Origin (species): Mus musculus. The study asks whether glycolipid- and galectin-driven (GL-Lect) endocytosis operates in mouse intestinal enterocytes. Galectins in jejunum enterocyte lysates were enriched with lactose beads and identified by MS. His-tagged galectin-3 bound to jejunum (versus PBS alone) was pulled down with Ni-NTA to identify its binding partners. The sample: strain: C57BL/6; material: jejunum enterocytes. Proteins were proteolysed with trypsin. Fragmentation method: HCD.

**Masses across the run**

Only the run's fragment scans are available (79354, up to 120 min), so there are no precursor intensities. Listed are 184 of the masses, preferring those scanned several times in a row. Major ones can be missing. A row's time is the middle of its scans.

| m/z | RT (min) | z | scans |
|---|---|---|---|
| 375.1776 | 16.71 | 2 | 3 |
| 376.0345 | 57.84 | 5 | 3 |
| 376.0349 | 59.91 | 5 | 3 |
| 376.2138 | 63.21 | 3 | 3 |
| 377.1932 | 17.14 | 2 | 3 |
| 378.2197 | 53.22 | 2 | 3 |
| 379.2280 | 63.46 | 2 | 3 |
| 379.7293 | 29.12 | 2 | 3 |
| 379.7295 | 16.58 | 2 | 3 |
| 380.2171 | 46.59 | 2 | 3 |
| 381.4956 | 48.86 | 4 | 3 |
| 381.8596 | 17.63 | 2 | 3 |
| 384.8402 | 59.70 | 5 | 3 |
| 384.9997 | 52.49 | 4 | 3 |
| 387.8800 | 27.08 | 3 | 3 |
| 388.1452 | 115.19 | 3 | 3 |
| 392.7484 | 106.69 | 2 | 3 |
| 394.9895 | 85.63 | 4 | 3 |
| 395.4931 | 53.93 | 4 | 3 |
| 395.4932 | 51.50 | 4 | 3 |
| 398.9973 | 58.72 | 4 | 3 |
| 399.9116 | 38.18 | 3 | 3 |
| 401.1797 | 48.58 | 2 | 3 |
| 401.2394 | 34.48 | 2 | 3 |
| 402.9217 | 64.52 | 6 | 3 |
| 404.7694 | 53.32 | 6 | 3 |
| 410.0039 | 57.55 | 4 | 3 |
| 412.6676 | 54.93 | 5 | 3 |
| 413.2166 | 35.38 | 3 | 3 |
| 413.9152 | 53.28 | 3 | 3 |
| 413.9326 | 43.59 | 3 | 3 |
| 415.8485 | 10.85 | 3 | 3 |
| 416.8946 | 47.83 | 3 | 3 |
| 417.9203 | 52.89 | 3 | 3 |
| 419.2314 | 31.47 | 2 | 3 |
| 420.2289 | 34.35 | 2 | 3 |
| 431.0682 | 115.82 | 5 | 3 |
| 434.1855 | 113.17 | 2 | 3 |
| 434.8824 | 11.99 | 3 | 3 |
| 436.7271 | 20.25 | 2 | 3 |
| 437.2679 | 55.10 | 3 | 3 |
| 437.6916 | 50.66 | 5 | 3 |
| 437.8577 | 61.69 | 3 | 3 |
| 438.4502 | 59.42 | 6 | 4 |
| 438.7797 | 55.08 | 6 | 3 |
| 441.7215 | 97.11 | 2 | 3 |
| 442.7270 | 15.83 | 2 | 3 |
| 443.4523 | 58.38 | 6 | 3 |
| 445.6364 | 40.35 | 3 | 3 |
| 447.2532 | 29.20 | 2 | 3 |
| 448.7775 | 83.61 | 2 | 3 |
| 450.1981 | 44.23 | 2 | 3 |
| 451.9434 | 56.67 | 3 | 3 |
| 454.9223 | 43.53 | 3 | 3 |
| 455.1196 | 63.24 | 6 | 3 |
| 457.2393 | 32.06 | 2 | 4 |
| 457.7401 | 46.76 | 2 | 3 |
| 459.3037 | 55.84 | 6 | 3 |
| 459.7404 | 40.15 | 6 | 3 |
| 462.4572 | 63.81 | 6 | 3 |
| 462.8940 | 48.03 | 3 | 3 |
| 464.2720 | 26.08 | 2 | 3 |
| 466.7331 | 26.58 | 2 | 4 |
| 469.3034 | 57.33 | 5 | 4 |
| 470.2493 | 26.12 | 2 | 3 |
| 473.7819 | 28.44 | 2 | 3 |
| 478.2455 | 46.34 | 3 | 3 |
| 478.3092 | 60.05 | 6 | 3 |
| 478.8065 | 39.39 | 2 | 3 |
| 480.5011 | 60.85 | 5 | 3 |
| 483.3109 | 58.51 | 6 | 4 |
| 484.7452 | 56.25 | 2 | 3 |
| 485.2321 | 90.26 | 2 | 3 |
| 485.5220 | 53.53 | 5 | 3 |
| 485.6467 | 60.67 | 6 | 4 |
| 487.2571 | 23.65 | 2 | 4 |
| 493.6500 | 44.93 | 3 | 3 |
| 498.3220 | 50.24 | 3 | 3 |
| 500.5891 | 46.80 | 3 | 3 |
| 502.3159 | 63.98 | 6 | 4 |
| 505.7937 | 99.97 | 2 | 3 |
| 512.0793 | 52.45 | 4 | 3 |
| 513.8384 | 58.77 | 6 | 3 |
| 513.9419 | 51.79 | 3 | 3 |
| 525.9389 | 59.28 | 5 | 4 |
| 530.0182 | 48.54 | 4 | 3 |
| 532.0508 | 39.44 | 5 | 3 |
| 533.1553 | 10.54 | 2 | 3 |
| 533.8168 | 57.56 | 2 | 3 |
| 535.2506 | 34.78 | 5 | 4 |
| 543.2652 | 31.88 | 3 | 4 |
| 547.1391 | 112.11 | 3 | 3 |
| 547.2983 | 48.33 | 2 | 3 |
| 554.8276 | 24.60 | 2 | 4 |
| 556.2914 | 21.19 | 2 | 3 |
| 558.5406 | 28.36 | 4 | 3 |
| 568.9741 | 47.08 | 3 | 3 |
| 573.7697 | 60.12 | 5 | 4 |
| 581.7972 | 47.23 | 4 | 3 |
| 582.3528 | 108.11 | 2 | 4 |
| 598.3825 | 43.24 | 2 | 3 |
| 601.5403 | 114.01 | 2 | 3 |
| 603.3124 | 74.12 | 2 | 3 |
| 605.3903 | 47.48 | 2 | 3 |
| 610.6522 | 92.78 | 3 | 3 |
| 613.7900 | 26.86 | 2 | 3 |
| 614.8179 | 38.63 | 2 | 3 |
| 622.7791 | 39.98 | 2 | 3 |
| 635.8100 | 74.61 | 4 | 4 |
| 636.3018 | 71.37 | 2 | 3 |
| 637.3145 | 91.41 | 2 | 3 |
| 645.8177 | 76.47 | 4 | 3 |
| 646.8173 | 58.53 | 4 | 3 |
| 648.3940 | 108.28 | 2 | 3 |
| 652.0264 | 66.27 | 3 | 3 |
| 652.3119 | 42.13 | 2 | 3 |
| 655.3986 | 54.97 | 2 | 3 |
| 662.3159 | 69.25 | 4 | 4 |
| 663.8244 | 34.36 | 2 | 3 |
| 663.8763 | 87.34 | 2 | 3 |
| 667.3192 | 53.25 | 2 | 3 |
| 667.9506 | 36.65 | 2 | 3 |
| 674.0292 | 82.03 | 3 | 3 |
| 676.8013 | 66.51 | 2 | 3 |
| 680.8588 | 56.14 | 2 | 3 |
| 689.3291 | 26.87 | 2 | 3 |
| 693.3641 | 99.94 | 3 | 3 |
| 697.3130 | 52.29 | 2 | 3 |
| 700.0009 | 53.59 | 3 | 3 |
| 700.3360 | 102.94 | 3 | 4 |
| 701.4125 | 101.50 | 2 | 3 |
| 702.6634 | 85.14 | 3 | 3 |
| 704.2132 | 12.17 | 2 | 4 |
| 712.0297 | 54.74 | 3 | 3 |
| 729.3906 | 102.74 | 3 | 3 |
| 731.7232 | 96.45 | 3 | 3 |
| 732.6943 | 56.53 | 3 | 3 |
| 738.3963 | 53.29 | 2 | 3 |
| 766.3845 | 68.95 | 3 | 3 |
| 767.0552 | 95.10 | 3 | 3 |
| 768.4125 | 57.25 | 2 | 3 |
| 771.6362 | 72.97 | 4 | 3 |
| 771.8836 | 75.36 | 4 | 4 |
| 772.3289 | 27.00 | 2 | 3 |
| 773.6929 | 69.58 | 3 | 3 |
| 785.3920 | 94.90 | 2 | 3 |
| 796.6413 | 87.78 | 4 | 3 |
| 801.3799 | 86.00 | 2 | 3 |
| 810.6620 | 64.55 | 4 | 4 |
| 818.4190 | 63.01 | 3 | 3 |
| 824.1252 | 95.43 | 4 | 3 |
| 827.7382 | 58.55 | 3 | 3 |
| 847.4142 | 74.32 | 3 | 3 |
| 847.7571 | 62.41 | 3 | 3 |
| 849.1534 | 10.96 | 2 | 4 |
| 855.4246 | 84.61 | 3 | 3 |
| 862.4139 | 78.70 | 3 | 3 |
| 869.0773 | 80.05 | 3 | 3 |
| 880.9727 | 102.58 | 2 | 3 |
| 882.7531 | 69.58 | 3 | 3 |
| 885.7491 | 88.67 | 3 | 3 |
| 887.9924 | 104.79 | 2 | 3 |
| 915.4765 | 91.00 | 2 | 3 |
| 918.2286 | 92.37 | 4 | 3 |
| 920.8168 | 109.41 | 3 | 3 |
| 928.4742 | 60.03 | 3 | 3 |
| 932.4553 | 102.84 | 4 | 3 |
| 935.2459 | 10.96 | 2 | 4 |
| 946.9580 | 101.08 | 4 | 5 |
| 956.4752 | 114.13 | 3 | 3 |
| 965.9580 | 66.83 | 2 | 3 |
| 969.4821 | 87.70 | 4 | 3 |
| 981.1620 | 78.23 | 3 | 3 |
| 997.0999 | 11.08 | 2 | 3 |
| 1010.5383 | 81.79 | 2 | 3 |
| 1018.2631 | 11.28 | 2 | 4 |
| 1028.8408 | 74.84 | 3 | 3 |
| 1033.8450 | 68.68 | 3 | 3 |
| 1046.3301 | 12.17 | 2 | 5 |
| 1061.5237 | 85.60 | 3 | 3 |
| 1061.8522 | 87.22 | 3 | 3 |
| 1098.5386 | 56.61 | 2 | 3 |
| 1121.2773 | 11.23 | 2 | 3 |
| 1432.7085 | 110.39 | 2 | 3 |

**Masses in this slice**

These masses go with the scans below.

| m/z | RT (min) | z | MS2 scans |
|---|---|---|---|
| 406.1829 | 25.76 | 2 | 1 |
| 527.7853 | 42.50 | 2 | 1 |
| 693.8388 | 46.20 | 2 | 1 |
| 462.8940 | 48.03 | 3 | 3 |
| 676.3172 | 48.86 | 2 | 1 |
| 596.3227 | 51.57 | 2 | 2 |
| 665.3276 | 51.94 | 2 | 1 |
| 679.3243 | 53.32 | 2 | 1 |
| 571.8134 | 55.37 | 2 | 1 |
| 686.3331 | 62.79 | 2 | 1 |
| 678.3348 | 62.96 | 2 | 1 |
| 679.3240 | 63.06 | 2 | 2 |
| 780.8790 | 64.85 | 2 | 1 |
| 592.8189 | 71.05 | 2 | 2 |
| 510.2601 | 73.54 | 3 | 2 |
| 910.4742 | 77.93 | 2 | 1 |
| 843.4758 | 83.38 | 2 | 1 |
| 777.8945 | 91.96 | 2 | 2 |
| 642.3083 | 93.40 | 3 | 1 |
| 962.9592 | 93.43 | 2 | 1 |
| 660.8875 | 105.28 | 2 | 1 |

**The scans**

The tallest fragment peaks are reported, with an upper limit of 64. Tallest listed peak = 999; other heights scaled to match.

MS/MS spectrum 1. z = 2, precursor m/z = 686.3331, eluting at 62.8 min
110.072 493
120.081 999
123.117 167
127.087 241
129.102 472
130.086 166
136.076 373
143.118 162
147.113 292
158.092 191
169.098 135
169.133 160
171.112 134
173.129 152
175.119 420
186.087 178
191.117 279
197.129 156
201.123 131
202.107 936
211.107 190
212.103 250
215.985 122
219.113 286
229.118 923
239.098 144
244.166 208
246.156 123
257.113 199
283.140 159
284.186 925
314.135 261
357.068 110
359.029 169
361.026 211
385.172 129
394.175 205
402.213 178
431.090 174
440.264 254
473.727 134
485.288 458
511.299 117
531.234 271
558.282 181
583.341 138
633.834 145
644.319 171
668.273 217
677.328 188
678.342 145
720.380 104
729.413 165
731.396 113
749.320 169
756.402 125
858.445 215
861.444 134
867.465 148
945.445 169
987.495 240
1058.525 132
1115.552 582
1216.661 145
Best candidate: (ac)-DVGAETLLHSC(cam)K
Estimated confidence: leaning, 65%
What each peak is: 110.072 immonium H; 129.102 y1-H2O; 130.086 y1-NH3; 147.113 y1; 229.118 a2; 257.113 b2; 314.135 b3; 385.172 b4; 394.175 y3; 531.234 y4; 558.282 y10^2; 644.319 y5; 677.328 p-H2O^2; 858.445 y7; 987.495 y8; 1058.525 y9; 1115.552 y10

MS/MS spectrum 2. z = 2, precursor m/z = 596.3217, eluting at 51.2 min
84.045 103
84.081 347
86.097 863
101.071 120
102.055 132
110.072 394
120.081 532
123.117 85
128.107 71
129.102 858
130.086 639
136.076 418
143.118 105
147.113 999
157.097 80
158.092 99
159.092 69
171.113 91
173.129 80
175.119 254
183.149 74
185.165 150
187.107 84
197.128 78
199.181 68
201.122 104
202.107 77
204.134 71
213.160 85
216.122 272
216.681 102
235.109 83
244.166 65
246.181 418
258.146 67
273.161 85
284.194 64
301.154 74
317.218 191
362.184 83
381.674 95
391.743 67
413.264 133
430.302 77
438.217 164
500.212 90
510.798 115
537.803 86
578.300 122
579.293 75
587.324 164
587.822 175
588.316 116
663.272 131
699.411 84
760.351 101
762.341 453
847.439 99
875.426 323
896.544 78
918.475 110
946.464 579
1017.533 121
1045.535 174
Best candidate: (ac)-ERGDYVLAVK
Estimated confidence: doubtful, 30%
What each peak is: 84.045 immonium E-H2O; 84.081 immonium K-NH3; 86.097 immonium L/I; 102.055 immonium E; 129.102 y1-H2O; 130.086 y1-NH3; 136.076 immonium Y; 143.118 internal-AV-CO; 147.113 y1; 171.113 internal-AV; 185.165 internal-VL-CO; 213.160 internal-VL; 246.181 y2; 317.218 y3; 381.674 b6^2; 430.302 y4; 438.217 b7^2; 500.212 b4; 510.798 y9^2; 663.272 b5; 762.341 b6; 875.426 b7; 946.464 b8; 1017.533 a9; 1045.535 b9

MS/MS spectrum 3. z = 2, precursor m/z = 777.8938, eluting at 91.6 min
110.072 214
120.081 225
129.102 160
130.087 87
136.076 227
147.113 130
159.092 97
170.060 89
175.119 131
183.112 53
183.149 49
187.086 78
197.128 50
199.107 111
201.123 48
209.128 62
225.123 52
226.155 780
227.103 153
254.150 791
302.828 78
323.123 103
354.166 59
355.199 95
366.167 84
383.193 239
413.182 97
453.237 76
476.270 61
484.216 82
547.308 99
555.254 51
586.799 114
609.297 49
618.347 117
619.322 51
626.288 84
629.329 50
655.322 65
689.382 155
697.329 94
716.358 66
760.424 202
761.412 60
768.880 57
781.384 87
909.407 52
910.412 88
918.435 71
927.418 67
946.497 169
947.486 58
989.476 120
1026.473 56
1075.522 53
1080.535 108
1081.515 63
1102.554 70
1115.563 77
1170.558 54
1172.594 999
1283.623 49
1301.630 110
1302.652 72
Best candidate: (+26)-NLEPEWAAAATEVK
Estimated confidence: leaning, 80%
What each peak is: 129.102 y1-H2O; 130.087 y1-NH3; 147.113 y1; 159.092 immonium W; 199.107 internal-EP-CO; 226.155 a2; 227.103 internal-EP; 254.150 b2; 355.199 a3; 366.167 b3-NH3; 383.193 b3; 413.182 internal-PEW; 476.270 y4; 484.216 internal-PEWA; 547.308 y5; 555.254 internal-PEWAA; 586.799 y11^2; 618.347 y6; 626.288 internal-PEWAAA; 689.382 y7; 760.424 y8; 768.880 p-H2O^2; 946.497 y9; 1172.594 y11; 1283.623 y12-H2O; 1301.630 y12

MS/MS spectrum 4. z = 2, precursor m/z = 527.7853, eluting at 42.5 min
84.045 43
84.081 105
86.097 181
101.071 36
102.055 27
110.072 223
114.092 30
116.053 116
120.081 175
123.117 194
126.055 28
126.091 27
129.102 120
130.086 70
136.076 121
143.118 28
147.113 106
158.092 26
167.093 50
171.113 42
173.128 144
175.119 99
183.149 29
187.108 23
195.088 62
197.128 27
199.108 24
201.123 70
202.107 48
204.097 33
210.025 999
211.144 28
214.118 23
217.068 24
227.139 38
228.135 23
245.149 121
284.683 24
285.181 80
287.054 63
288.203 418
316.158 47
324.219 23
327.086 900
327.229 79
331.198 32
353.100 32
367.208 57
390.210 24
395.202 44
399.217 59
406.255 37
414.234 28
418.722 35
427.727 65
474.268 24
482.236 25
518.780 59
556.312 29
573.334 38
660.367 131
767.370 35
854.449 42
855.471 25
Best candidate: SLGHSVADLR
Estimated confidence: confident, 99%
What each peak is: 86.097 immonium L/I; 110.072 immonium H; 158.092 y1-NH3; 173.128 a2; 175.119 y1; 201.123 b2; 288.203 y2; 367.208 a4; 390.210 y7-H2O^2; 395.202 b4; 399.217 y7^2; 418.722 y8-H2O^2; 427.727 y8^2; 474.268 y4; 482.236 b5; 518.780 p-H2O^2; 556.312 y5-NH3; 573.334 y5; 660.367 y6; 767.370 b8; 854.449 y8

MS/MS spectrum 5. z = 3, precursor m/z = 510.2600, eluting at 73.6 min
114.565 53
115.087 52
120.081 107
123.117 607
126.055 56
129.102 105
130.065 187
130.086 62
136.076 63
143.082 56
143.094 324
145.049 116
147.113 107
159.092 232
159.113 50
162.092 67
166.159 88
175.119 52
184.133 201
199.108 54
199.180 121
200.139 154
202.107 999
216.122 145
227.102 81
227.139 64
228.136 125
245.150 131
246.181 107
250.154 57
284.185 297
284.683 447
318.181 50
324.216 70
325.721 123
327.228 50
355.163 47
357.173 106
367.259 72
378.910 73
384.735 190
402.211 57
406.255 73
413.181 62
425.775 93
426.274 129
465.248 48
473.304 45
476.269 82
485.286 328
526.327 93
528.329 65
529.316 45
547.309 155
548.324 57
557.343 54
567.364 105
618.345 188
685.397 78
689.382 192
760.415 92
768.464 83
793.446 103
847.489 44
Best candidate: NLEPEWAAAATEVK
Estimated confidence: confident, 99%
What each peak is: 129.102 y1-H2O; 130.086 y1-NH3; 147.113 y1; 159.092 immonium W; 200.139 a2; 228.136 b2; 246.181 y2; 357.173 b3; 476.269 y4; 547.309 y5; 618.345 y6; 689.382 y7; 760.415 y8

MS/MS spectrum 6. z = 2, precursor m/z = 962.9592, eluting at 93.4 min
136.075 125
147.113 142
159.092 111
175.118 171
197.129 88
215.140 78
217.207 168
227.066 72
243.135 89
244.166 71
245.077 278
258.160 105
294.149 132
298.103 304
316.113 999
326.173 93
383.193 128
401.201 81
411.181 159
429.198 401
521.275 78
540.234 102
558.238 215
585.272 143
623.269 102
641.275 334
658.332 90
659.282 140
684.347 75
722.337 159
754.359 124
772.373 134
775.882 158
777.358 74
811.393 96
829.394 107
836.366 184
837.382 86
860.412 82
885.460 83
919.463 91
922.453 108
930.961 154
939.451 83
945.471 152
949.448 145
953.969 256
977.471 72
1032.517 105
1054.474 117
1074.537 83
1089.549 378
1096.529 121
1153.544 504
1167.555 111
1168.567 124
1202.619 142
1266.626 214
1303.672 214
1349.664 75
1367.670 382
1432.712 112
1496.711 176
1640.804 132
Best candidate: (ac)-SDALETLGFLNHYQM(ox)K
Estimated confidence: fairly confident, 85%
What each peak is: 136.075 immonium Y; 147.113 y1; 197.129 internal-TL-H2O; 215.140 internal-TL; 227.066 b2-H2O; 243.135 internal-LE; 245.077 b2; 294.149 y2; 298.103 b3-H2O; 316.113 b3; 401.201 a4; 411.181 b4-H2O; 429.198 b4; 521.275 y4-CH4SO; 540.234 b5-H2O; 558.238 b5; 585.272 y4; 641.275 b6-H2O; 658.332 y5-CH4SO; 659.282 b6; 684.347 y11^2; 722.337 y5; 754.359 b7-H2O; 772.373 b7; 811.393 b8-H2O; 829.394 b8; 836.366 y6; 885.460 y7-CH4SO; 930.961 p-CH4SO^2; 949.448 y7; 953.969 p-H2O^2; 1089.549 b10; 1096.529 y8; 1153.544 y9; 1266.626 y10; 1303.672 y11-CH4SO; 1349.664 y11-H2O; 1367.670 y11; 1432.712 y12-CH4SO; 1496.711 y12

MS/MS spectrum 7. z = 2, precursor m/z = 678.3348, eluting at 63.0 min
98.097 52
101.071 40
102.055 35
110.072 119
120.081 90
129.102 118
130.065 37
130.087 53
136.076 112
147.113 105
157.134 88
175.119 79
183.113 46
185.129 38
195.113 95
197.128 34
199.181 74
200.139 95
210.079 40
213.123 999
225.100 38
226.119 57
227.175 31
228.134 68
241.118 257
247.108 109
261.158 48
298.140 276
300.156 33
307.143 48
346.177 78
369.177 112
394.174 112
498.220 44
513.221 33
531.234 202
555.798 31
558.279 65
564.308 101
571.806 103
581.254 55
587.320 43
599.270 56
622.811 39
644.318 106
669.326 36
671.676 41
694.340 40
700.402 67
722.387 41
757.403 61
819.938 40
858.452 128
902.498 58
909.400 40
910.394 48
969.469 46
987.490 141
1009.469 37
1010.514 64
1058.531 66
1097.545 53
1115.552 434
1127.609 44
Best candidate: (+26)-DVGAETLLHSC(cam)K
Estimated confidence: fairly confident, 85%
What each peak is: 102.055 immonium E; 110.072 immonium H; 129.102 y1-H2O; 130.087 y1-NH3; 147.113 y1; 199.181 internal-LL-CO; 213.123 a2; 225.100 internal-HS; 227.175 internal-LL; 228.134 internal-VGA; 241.118 b2; 298.140 b3; 307.143 y2; 369.177 b4; 394.174 y3; 498.220 b5; 513.221 y4-H2O; 531.234 y4; 558.279 y10^2; 581.254 b6-H2O; 599.270 b6; 644.318 y5; 669.326 p-H2O^2; 694.340 b7-H2O; 757.403 y6; 858.452 y7; 987.490 y8; 1058.531 y9; 1097.545 y10-H2O; 1115.552 y10

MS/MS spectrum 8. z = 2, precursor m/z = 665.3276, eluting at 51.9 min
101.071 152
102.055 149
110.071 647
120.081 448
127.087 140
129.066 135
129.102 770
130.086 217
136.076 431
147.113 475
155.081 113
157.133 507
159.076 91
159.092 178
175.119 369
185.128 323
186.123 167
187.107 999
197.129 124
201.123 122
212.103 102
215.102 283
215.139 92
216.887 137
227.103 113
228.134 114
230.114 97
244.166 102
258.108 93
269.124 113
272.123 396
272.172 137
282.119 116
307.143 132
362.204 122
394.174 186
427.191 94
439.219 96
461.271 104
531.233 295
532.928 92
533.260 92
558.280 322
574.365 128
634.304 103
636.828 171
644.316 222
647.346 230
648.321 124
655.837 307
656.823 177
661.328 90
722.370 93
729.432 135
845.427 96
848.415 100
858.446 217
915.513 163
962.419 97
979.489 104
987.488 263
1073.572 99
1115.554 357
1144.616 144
Against scan 7, this peptide measures about 26.01 Da lighter. Shared peaks include that scan's y2, y3, y4, y5, y7, y8, y10 and y10^2. Shifted by that mass: scan 7's b2 to 215.102, b3 to 272.123.
Best candidate: DVGAETLLHSC(cam)K
Estimated confidence: confident, 99%
What each peak is: 102.055 immonium E; 110.071 immonium H; 129.102 y1-H2O; 130.086 y1-NH3; 147.113 y1; 187.107 a2; 215.102 b2; 228.134 internal-VGA; 258.108 internal-GAE; 272.123 b3; 307.143 y2; 394.174 y3; 531.233 y4; 558.280 y10^2; 644.316 y5; 858.446 y7; 987.488 y8; 1115.554 y10

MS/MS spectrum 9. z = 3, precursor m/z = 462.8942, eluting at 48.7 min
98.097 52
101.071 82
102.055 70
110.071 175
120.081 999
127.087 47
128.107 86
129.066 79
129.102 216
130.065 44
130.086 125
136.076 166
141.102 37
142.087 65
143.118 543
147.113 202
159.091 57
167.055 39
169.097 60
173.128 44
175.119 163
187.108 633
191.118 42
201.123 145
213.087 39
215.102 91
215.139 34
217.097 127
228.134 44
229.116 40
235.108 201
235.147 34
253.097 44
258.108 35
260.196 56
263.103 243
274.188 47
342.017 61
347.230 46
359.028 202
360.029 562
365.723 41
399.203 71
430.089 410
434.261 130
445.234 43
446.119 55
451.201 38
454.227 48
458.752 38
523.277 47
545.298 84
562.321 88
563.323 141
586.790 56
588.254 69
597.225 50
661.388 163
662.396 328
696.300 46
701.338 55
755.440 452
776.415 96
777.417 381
Best candidate: DVGAETLLH(cam)SC(cam)K
Estimated confidence: doubtful, 35%
What each peak is: 102.055 immonium E; 110.071 immonium H; 129.102 y1-H2O; 130.086 y1-NH3; 147.113 y1; 187.108 a2; 215.102 b2; 399.203 y6-NH3^2; 586.790 y10^2; 588.254 y4; 701.338 y5

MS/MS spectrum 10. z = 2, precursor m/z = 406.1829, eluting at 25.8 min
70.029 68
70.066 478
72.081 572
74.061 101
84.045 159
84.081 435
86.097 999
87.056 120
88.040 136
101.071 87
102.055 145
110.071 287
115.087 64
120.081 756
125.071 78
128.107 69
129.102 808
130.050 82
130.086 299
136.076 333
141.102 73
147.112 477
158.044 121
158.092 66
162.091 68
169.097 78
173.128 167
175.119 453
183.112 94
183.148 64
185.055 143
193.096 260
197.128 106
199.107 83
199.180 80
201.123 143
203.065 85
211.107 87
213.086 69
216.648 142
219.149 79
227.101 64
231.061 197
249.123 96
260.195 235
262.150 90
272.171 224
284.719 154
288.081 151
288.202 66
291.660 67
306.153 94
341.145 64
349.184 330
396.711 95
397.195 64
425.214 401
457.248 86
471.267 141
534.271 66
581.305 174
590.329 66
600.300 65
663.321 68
Best candidate: DDGVYSR
Estimated confidence: fairly confident, 95%
What each peak is: 72.081 immonium V; 88.040 a1; 136.076 immonium Y; 158.092 y1-NH3; 175.119 y1; 203.065 a2; 231.061 b2; 262.150 y2; 288.081 b3; 425.214 y3; 581.305 y5

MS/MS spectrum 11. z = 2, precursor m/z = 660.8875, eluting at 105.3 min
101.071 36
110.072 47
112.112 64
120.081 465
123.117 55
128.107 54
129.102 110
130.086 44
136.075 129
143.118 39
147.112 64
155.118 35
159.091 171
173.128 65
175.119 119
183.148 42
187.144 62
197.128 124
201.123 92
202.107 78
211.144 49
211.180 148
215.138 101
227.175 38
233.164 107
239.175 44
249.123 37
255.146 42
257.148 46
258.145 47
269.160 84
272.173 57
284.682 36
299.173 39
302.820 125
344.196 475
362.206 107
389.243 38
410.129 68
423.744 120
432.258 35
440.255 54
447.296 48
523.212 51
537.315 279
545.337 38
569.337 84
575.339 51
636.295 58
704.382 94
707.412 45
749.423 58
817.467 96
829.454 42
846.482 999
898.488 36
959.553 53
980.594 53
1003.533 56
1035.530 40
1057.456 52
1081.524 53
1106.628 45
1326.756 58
Best candidate: LTFIPGFIGSLR
Estimated confidence: confident, 99%
What each peak is: 120.081 immonium F; 175.119 y1; 183.148 internal-IP-CO; 187.144 a2; 197.128 b2-H2O; 211.144 internal-IP; 215.138 b2; 249.123 internal-TF; 258.145 internal-IGS; 344.196 b3-H2O; 362.206 b3; 423.744 y8^2; 432.258 y4; 545.337 y5; 749.423 y7; 829.454 y8-NH3; 846.482 y8; 959.553 y9; 1106.628 y10
Further peaks fit a co-eluting peptide: LSTQVKPLIWIESVIEK [z=3] - 147.112 y1; 201.123 b2; 575.339 y5; 704.382 y6; 817.467 y7; 1326.756 y11

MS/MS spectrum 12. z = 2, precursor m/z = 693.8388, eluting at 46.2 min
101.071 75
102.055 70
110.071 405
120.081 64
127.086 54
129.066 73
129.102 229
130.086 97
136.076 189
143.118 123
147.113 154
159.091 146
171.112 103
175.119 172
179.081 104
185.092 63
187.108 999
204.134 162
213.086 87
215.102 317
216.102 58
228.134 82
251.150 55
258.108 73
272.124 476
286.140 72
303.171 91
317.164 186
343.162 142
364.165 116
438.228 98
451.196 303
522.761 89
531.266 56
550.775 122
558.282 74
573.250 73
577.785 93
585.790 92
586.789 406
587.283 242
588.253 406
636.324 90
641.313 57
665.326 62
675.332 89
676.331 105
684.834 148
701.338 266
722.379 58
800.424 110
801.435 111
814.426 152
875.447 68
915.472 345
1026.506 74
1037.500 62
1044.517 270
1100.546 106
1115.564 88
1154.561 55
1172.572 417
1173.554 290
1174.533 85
Best candidate: not identified

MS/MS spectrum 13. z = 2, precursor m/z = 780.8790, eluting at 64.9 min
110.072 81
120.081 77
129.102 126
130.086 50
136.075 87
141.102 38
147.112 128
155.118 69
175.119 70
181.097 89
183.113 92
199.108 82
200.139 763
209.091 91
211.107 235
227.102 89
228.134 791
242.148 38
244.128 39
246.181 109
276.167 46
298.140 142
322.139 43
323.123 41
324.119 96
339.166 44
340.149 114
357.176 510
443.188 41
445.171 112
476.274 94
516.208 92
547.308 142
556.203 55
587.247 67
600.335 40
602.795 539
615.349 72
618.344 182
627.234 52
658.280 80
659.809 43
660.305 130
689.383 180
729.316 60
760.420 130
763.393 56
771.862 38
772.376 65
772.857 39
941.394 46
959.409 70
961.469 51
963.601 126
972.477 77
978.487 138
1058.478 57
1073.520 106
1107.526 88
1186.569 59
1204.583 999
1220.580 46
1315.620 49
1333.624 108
Relative to scan 5, this peptide measures about 31.99 Da heavier. The peaks in common include scan 5's b3, y1, y2, y4, y5, y6, y7 and y8.
Best candidate: NLEPEW(diox)AAAATEVK
Estimated confidence: fairly confident, 90%
What each peak is: 129.102 y1-H2O; 130.086 y1-NH3; 147.112 y1; 199.108 internal-EP-CO; 200.139 a2; 209.091 internal-EP-H2O; 211.107 b2-NH3; 227.102 internal-EP; 228.134 b2; 244.128 internal-AAT; 246.181 y2; 339.166 b3-H2O; 340.149 b3-NH3; 357.176 b3; 445.171 internal-PEW(diox); 476.274 y4; 516.208 internal-PEW(diox)A; 547.308 y5; 587.247 internal-PEW(diox)AA; 600.335 y6-H2O; 602.795 y11^2; 618.344 y6; 658.280 internal-PEW(diox)AAA; 689.383 y7; 760.420 y8; 961.469 y9-NH3; 978.487 y9; 1107.526 y10; 1186.569 y11-H2O; 1204.583 y11; 1315.620 y12-H2O; 1333.624 y12

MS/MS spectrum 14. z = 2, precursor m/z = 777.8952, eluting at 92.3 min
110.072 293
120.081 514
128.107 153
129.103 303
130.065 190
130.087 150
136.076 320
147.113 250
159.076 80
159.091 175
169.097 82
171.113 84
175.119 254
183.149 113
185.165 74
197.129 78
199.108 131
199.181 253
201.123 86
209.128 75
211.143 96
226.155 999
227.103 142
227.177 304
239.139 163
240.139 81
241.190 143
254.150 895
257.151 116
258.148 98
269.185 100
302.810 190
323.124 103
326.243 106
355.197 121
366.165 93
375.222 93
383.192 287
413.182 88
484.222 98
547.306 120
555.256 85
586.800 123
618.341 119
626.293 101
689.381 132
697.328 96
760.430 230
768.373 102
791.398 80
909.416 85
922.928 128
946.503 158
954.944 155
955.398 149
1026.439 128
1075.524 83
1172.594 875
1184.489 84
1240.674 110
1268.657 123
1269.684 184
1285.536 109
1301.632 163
Against scan 5, the neutral mass is about 26.02 Da heavier. The peaks in common include scan 5's y1, y5, y6 and y7. Moved by the same mass: that scan's b2 to 254.150, b3 to 383.192.
Best candidate: (+26)-NLEPEWAAAATEVK
Estimated confidence: leaning, 75%
What each peak is: 129.103 y1-H2O; 130.087 y1-NH3; 147.113 y1; 159.091 immonium W; 199.108 internal-EP-CO; 226.155 a2; 227.103 internal-EP; 254.150 b2; 355.197 a3; 366.165 b3-NH3; 375.222 y3; 383.192 b3; 413.182 internal-PEW; 547.306 y5; 555.256 internal-PEWAA; 586.800 y11^2; 618.341 y6; 626.293 internal-PEWAAA; 689.381 y7; 946.503 y9; 1172.594 y11; 1301.632 y12

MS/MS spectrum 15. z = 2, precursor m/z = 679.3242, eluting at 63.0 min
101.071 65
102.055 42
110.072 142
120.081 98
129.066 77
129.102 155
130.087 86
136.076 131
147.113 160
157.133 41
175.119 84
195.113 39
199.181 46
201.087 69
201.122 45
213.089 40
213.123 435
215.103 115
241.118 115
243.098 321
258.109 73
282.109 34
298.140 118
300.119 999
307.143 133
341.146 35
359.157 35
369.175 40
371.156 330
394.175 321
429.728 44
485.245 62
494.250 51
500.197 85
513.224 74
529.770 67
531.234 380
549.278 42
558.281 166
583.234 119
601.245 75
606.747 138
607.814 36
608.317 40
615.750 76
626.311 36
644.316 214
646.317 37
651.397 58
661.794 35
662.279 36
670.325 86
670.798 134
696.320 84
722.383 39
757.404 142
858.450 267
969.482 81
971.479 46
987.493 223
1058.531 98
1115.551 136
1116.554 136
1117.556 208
Compared with scan 8, the neutral mass is about 27.99 Da heavier. Recurring here: that scan's y2, y3, y4, y5, y7, y8, y10 and y10^2. Shifted by that mass: that scan's b2 to 243.098, b3 to 300.119.
Best candidate: (fo)-DVGAETLLHSC(cam)K
Estimated confidence: fairly confident, 90%
What each peak is: 101.071 internal-GA-CO; 102.055 immonium E; 110.072 immonium H; 129.066 internal-GA; 129.102 y1-H2O; 130.087 y1-NH3; 147.113 y1; 201.087 internal-AE; 215.103 a2; 243.098 b2; 258.109 internal-GAE; 282.109 b3-H2O; 300.119 b3; 307.143 y2; 359.157 internal-GAET; 371.156 b4; 394.175 y3; 429.728 y7^2; 485.245 y8-H2O^2; 494.250 y8^2; 500.197 b5; 513.224 y4-H2O; 529.770 y9^2; 531.234 y4; 549.278 y10-H2O^2; 558.281 y10^2; 583.234 b6-H2O; 601.245 b6; 607.814 y11^2; 608.317 y11^2 M+1; 626.311 y5-H2O; 644.316 y5; 670.325 p-H2O^2; 696.320 b7-H2O; 757.404 y6; 858.450 y7; 969.482 y8-H2O; 987.493 y8; 1058.531 y9; 1115.551 y10; 1116.554 y10 M+1

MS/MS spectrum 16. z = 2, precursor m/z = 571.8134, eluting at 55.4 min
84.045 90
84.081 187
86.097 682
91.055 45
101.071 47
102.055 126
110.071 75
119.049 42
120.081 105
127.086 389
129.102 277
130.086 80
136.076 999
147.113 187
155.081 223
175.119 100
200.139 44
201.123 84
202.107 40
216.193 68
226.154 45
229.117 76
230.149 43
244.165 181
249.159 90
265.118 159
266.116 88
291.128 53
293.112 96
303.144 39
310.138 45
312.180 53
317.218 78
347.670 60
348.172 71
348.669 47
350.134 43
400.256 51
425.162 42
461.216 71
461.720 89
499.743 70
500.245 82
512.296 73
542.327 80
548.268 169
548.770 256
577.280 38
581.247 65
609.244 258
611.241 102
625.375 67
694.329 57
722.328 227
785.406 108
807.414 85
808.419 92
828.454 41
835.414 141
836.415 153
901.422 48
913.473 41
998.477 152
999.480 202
Best candidate: KWNLDELPK
Estimated confidence: fairly confident, 90%
What each peak is: 84.045 immonium E-H2O; 84.081 immonium K-NH3; 86.097 immonium L/I; 102.055 immonium E; 129.102 y1-H2O; 130.086 y1-NH3; 147.113 y1; 226.154 y2-H2O; 244.165 y2; 828.454 y7

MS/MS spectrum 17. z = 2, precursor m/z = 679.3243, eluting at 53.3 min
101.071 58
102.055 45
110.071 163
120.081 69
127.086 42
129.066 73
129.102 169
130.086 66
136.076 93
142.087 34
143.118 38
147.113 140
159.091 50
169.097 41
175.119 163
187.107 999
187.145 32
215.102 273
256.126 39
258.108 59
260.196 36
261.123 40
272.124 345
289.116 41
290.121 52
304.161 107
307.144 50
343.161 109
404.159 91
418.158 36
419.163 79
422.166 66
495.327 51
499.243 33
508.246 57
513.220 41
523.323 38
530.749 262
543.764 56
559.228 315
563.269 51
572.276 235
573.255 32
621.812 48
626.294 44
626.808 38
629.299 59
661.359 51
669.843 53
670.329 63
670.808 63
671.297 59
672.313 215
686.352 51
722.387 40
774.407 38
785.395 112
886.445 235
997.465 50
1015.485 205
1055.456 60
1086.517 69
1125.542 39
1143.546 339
Relative to scan 8, the neutral mass is about 27.99 Da heavier. The peaks in common include scan 8's b2, b3, y1 and y2. Shifted by that mass: that scan's y3 to 422.166, y4 to 559.228, y5 to 672.313, y7 to 886.445, y8 to 1015.485.
Best candidate: DVGAETLLHS(fo)C(cam)K
Estimated confidence: fairly confident, 90%
What each peak is: 101.071 internal-GA-CO; 102.055 immonium E; 110.071 immonium H; 129.066 internal-GA; 129.102 y1-H2O; 130.086 y1-NH3; 147.113 y1; 187.107 a2; 215.102 b2; 258.108 internal-GAE; 272.124 b3; 307.144 y2; 343.161 b4; 404.159 y3-H2O; 422.166 y3; 499.243 y8-H2O^2; 508.246 y8^2; 543.764 y9^2; 559.228 y4; 563.269 y10-H2O^2; 572.276 y10^2; 573.255 b6; 621.812 y11^2; 670.808 p-NH3^2; 672.313 y5; 785.395 y6; 886.445 y7; 1015.485 y8; 1086.517 y9; 1125.542 y10-H2O; 1143.546 y10

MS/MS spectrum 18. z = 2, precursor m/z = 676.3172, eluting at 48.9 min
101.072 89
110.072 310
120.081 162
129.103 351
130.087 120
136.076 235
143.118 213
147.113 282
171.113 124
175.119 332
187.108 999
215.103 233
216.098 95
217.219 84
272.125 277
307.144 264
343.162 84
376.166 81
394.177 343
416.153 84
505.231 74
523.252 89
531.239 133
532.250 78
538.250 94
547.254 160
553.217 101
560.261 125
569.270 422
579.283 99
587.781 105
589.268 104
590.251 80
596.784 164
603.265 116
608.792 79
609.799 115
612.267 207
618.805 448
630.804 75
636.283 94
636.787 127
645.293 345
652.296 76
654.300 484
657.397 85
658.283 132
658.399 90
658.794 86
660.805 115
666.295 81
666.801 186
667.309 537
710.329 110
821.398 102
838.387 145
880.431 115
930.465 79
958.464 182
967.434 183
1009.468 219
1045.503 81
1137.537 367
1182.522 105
Best candidate: unassigned

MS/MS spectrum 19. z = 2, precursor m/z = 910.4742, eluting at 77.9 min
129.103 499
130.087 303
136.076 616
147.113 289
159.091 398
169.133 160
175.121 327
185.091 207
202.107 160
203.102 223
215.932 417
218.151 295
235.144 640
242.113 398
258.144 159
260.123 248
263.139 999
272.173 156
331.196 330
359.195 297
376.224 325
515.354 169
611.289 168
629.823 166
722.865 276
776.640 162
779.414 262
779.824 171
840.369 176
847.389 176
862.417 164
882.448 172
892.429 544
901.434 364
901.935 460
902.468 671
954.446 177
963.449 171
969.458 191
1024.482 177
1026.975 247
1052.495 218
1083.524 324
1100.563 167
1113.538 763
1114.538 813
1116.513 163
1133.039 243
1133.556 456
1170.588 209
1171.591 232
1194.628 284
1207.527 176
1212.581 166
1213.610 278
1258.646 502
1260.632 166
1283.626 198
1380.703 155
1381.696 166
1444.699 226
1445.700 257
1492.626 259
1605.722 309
Best candidate: YVIWSADM(ox)SHVALLAK
Estimated confidence: confident, 99%
What each peak is: 129.103 y1-H2O; 130.087 y1-NH3; 136.076 immonium Y; 147.113 y1; 159.091 immonium W; 218.151 y2; 235.144 a2; 263.139 b2; 376.224 b3; 515.354 y5; 629.823 y12^2; 722.865 y13^2; 779.414 y14^2; 1100.563 y10; 1171.591 y11; 1258.646 y12; 1444.699 y13; 1445.700 y13 M+1

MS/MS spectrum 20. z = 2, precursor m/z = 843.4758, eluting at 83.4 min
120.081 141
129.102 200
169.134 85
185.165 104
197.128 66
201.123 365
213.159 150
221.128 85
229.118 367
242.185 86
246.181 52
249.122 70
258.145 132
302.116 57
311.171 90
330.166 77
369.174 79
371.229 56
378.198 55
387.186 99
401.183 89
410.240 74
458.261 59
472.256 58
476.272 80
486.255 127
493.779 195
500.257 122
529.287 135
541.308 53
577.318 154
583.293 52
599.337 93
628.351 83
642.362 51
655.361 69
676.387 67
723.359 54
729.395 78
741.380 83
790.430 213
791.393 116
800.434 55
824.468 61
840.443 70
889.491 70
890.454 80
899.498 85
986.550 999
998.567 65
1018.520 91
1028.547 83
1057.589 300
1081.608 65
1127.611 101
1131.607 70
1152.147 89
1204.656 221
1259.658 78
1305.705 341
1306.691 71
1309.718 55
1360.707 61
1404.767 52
Best candidate: LVLTGAIQVADQVSSGK
Estimated confidence: fairly confident, 90%
What each peak is: 129.102 y1-H2O; 185.165 a2; 213.159 b2; 378.198 y4; 387.186 y8-H2O^2; 791.393 y8; 890.454 y9; 1018.520 y10; 1081.608 b11; 1131.607 y11; 1259.658 y13; 1360.707 y14
Further peaks fit a co-eluting peptide: VETGVLKPGM(ox)VVTFAPVNVTTEVK [z=3] - 229.118 b2; 246.181 y2; 330.166 b3; 476.272 y4; 486.255 b5; 577.318 y5; 599.337 b6; 676.387 y6; 790.430 y7; 986.550 y9; 1028.547 b10; 1057.589 y10; 1127.611 b11; 1204.656 y11; 1305.705 y12; 1404.767 y13

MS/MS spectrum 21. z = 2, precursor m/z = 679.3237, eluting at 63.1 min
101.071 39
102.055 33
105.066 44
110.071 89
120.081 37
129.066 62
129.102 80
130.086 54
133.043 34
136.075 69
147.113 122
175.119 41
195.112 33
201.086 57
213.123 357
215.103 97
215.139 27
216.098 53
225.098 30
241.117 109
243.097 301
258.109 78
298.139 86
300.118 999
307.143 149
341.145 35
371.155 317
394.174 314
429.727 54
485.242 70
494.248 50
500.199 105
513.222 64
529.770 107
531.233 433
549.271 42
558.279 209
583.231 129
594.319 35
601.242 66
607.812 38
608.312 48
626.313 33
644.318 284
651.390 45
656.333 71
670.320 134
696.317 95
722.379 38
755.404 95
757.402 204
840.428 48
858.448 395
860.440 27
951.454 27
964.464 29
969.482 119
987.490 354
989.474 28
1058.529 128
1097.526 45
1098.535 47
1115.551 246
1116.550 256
Same precursor as scan 15 and at about the same time. Shared peaks include scan 15's y7^2, y8, y8^2, y9, y9^2, y10, y10^2 and y11^2.
Best candidate: (fo)-DVGAETLLHSC(cam)K
Estimated confidence: fairly confident, 90%
What each peak is: 101.071 internal-GA-CO; 102.055 immonium E; 110.071 immonium H; 129.066 internal-GA; 129.102 y1-H2O; 130.086 y1-NH3; 133.043 immonium C(cam); 147.113 y1; 201.086 internal-AE; 215.103 a2; 215.139 internal-TL; 225.098 internal-HS; 243.097 b2; 258.109 internal-GAE; 300.118 b3; 307.143 y2; 371.155 b4; 394.174 y3; 429.727 y7^2; 485.242 y8-H2O^2; 494.248 y8^2; 500.199 b5; 513.222 y4-H2O; 529.770 y9^2; 531.233 y4; 549.271 y10-H2O^2; 558.279 y10^2; 583.231 b6-H2O; 601.242 b6; 607.812 y11^2; 608.312 y11^2 M+1; 626.313 y5-H2O; 644.318 y5; 670.320 p-H2O^2; 696.317 b7-H2O; 757.402 y6; 858.448 y7; 964.464 b9; 969.482 y8-H2O; 987.490 y8; 1058.529 y9; 1115.551 y10; 1116.550 y10 M+1

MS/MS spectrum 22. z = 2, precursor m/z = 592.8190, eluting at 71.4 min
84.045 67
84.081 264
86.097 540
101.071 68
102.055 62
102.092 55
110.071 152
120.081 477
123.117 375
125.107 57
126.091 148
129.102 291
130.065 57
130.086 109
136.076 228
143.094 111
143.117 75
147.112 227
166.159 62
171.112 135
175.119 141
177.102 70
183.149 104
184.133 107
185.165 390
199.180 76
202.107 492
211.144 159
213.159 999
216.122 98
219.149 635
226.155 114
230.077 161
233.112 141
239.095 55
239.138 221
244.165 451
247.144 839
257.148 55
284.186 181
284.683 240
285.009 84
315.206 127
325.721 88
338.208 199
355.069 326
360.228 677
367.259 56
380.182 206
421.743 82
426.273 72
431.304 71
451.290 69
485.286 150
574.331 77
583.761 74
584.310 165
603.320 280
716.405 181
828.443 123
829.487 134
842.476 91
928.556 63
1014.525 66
Best candidate: K(ac)WNLDELPK
Estimated confidence: doubtful, 25%
Not ruled out: (ac)-KWNLDELPK, doubtful, 15%
What each peak is for the first candidate: 84.045 immonium E-H2O; 84.081 immonium K-NH3; 86.097 immonium L/I; 102.055 immonium E; 126.091 immonium K(ac)-NH3; 129.102 y1-H2O; 130.086 y1-NH3; 143.117 a1; 147.112 y1; 226.155 y2-H2O; 244.165 y2; 584.310 b4; 828.443 y7; 1014.525 y8

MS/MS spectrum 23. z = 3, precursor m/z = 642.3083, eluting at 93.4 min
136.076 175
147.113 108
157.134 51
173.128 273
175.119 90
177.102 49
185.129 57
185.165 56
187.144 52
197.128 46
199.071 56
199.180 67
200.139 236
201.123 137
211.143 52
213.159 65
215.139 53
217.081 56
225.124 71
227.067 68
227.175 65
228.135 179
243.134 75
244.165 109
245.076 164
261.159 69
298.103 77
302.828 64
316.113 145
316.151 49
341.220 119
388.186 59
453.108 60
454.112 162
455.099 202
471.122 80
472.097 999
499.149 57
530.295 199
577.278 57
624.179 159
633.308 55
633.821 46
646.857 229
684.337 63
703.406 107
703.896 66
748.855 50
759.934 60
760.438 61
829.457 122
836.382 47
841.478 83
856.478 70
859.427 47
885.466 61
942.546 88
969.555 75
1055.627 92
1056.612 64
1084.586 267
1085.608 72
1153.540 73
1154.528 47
The same neutral mass as scan 6, in a different charge state and at about the same time. Shared peaks include that scan's b2, b3, y1, y6, y9 and y11^2.
Best candidate: (ac)-SDALETLGFLNHYQM(ox)K
Estimated confidence: leaning, 80%
What each peak is: 136.076 immonium Y; 147.113 y1; 217.081 a2; 227.067 b2-H2O; 245.076 b2; 298.103 b3-H2O; 316.113 b3; 577.278 y9^2; 633.821 y10^2; 684.337 y11^2; 748.855 y12^2; 836.382 y6; 1153.540 y9

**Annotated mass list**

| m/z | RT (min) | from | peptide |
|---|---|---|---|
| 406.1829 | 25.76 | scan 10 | DDGVYSR |
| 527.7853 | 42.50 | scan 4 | SLGHSVADLR |
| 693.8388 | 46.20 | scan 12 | unknown |
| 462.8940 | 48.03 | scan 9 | DVGAETLLH(cam)SC(cam)K (only a guess) |
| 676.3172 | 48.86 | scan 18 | unknown |
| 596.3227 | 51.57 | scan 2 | (ac)-ERGDYVLAVK (only a guess) |
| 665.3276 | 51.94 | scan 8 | DVGAETLLHSC(cam)K |
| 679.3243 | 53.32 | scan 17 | DVGAETLLHS(fo)C(cam)K |
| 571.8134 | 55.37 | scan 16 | KWNLDELPK |
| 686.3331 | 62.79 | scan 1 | (ac)-DVGAETLLHSC(cam)K (uncertain) |
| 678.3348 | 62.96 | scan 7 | (+26)-DVGAETLLHSC(cam)K |
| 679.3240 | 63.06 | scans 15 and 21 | (fo)-DVGAETLLHSC(cam)K |
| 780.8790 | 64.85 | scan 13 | NLEPEW(diox)AAAATEVK |
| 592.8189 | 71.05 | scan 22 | K(ac)WNLDELPK (only a guess) |
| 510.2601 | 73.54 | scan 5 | NLEPEWAAAATEVK |
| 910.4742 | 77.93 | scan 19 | YVIWSADM(ox)SHVALLAK |
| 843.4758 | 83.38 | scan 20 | LVLTGAIQVADQVSSGK |
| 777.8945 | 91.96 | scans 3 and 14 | (+26)-NLEPEWAAAATEVK (uncertain) |
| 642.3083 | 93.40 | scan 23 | (ac)-SDALETLGFLNHYQM(ox)K (uncertain) |
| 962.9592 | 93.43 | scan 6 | (ac)-SDALETLGFLNHYQM(ox)K |
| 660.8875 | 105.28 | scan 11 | LTFIPGFIGSLR |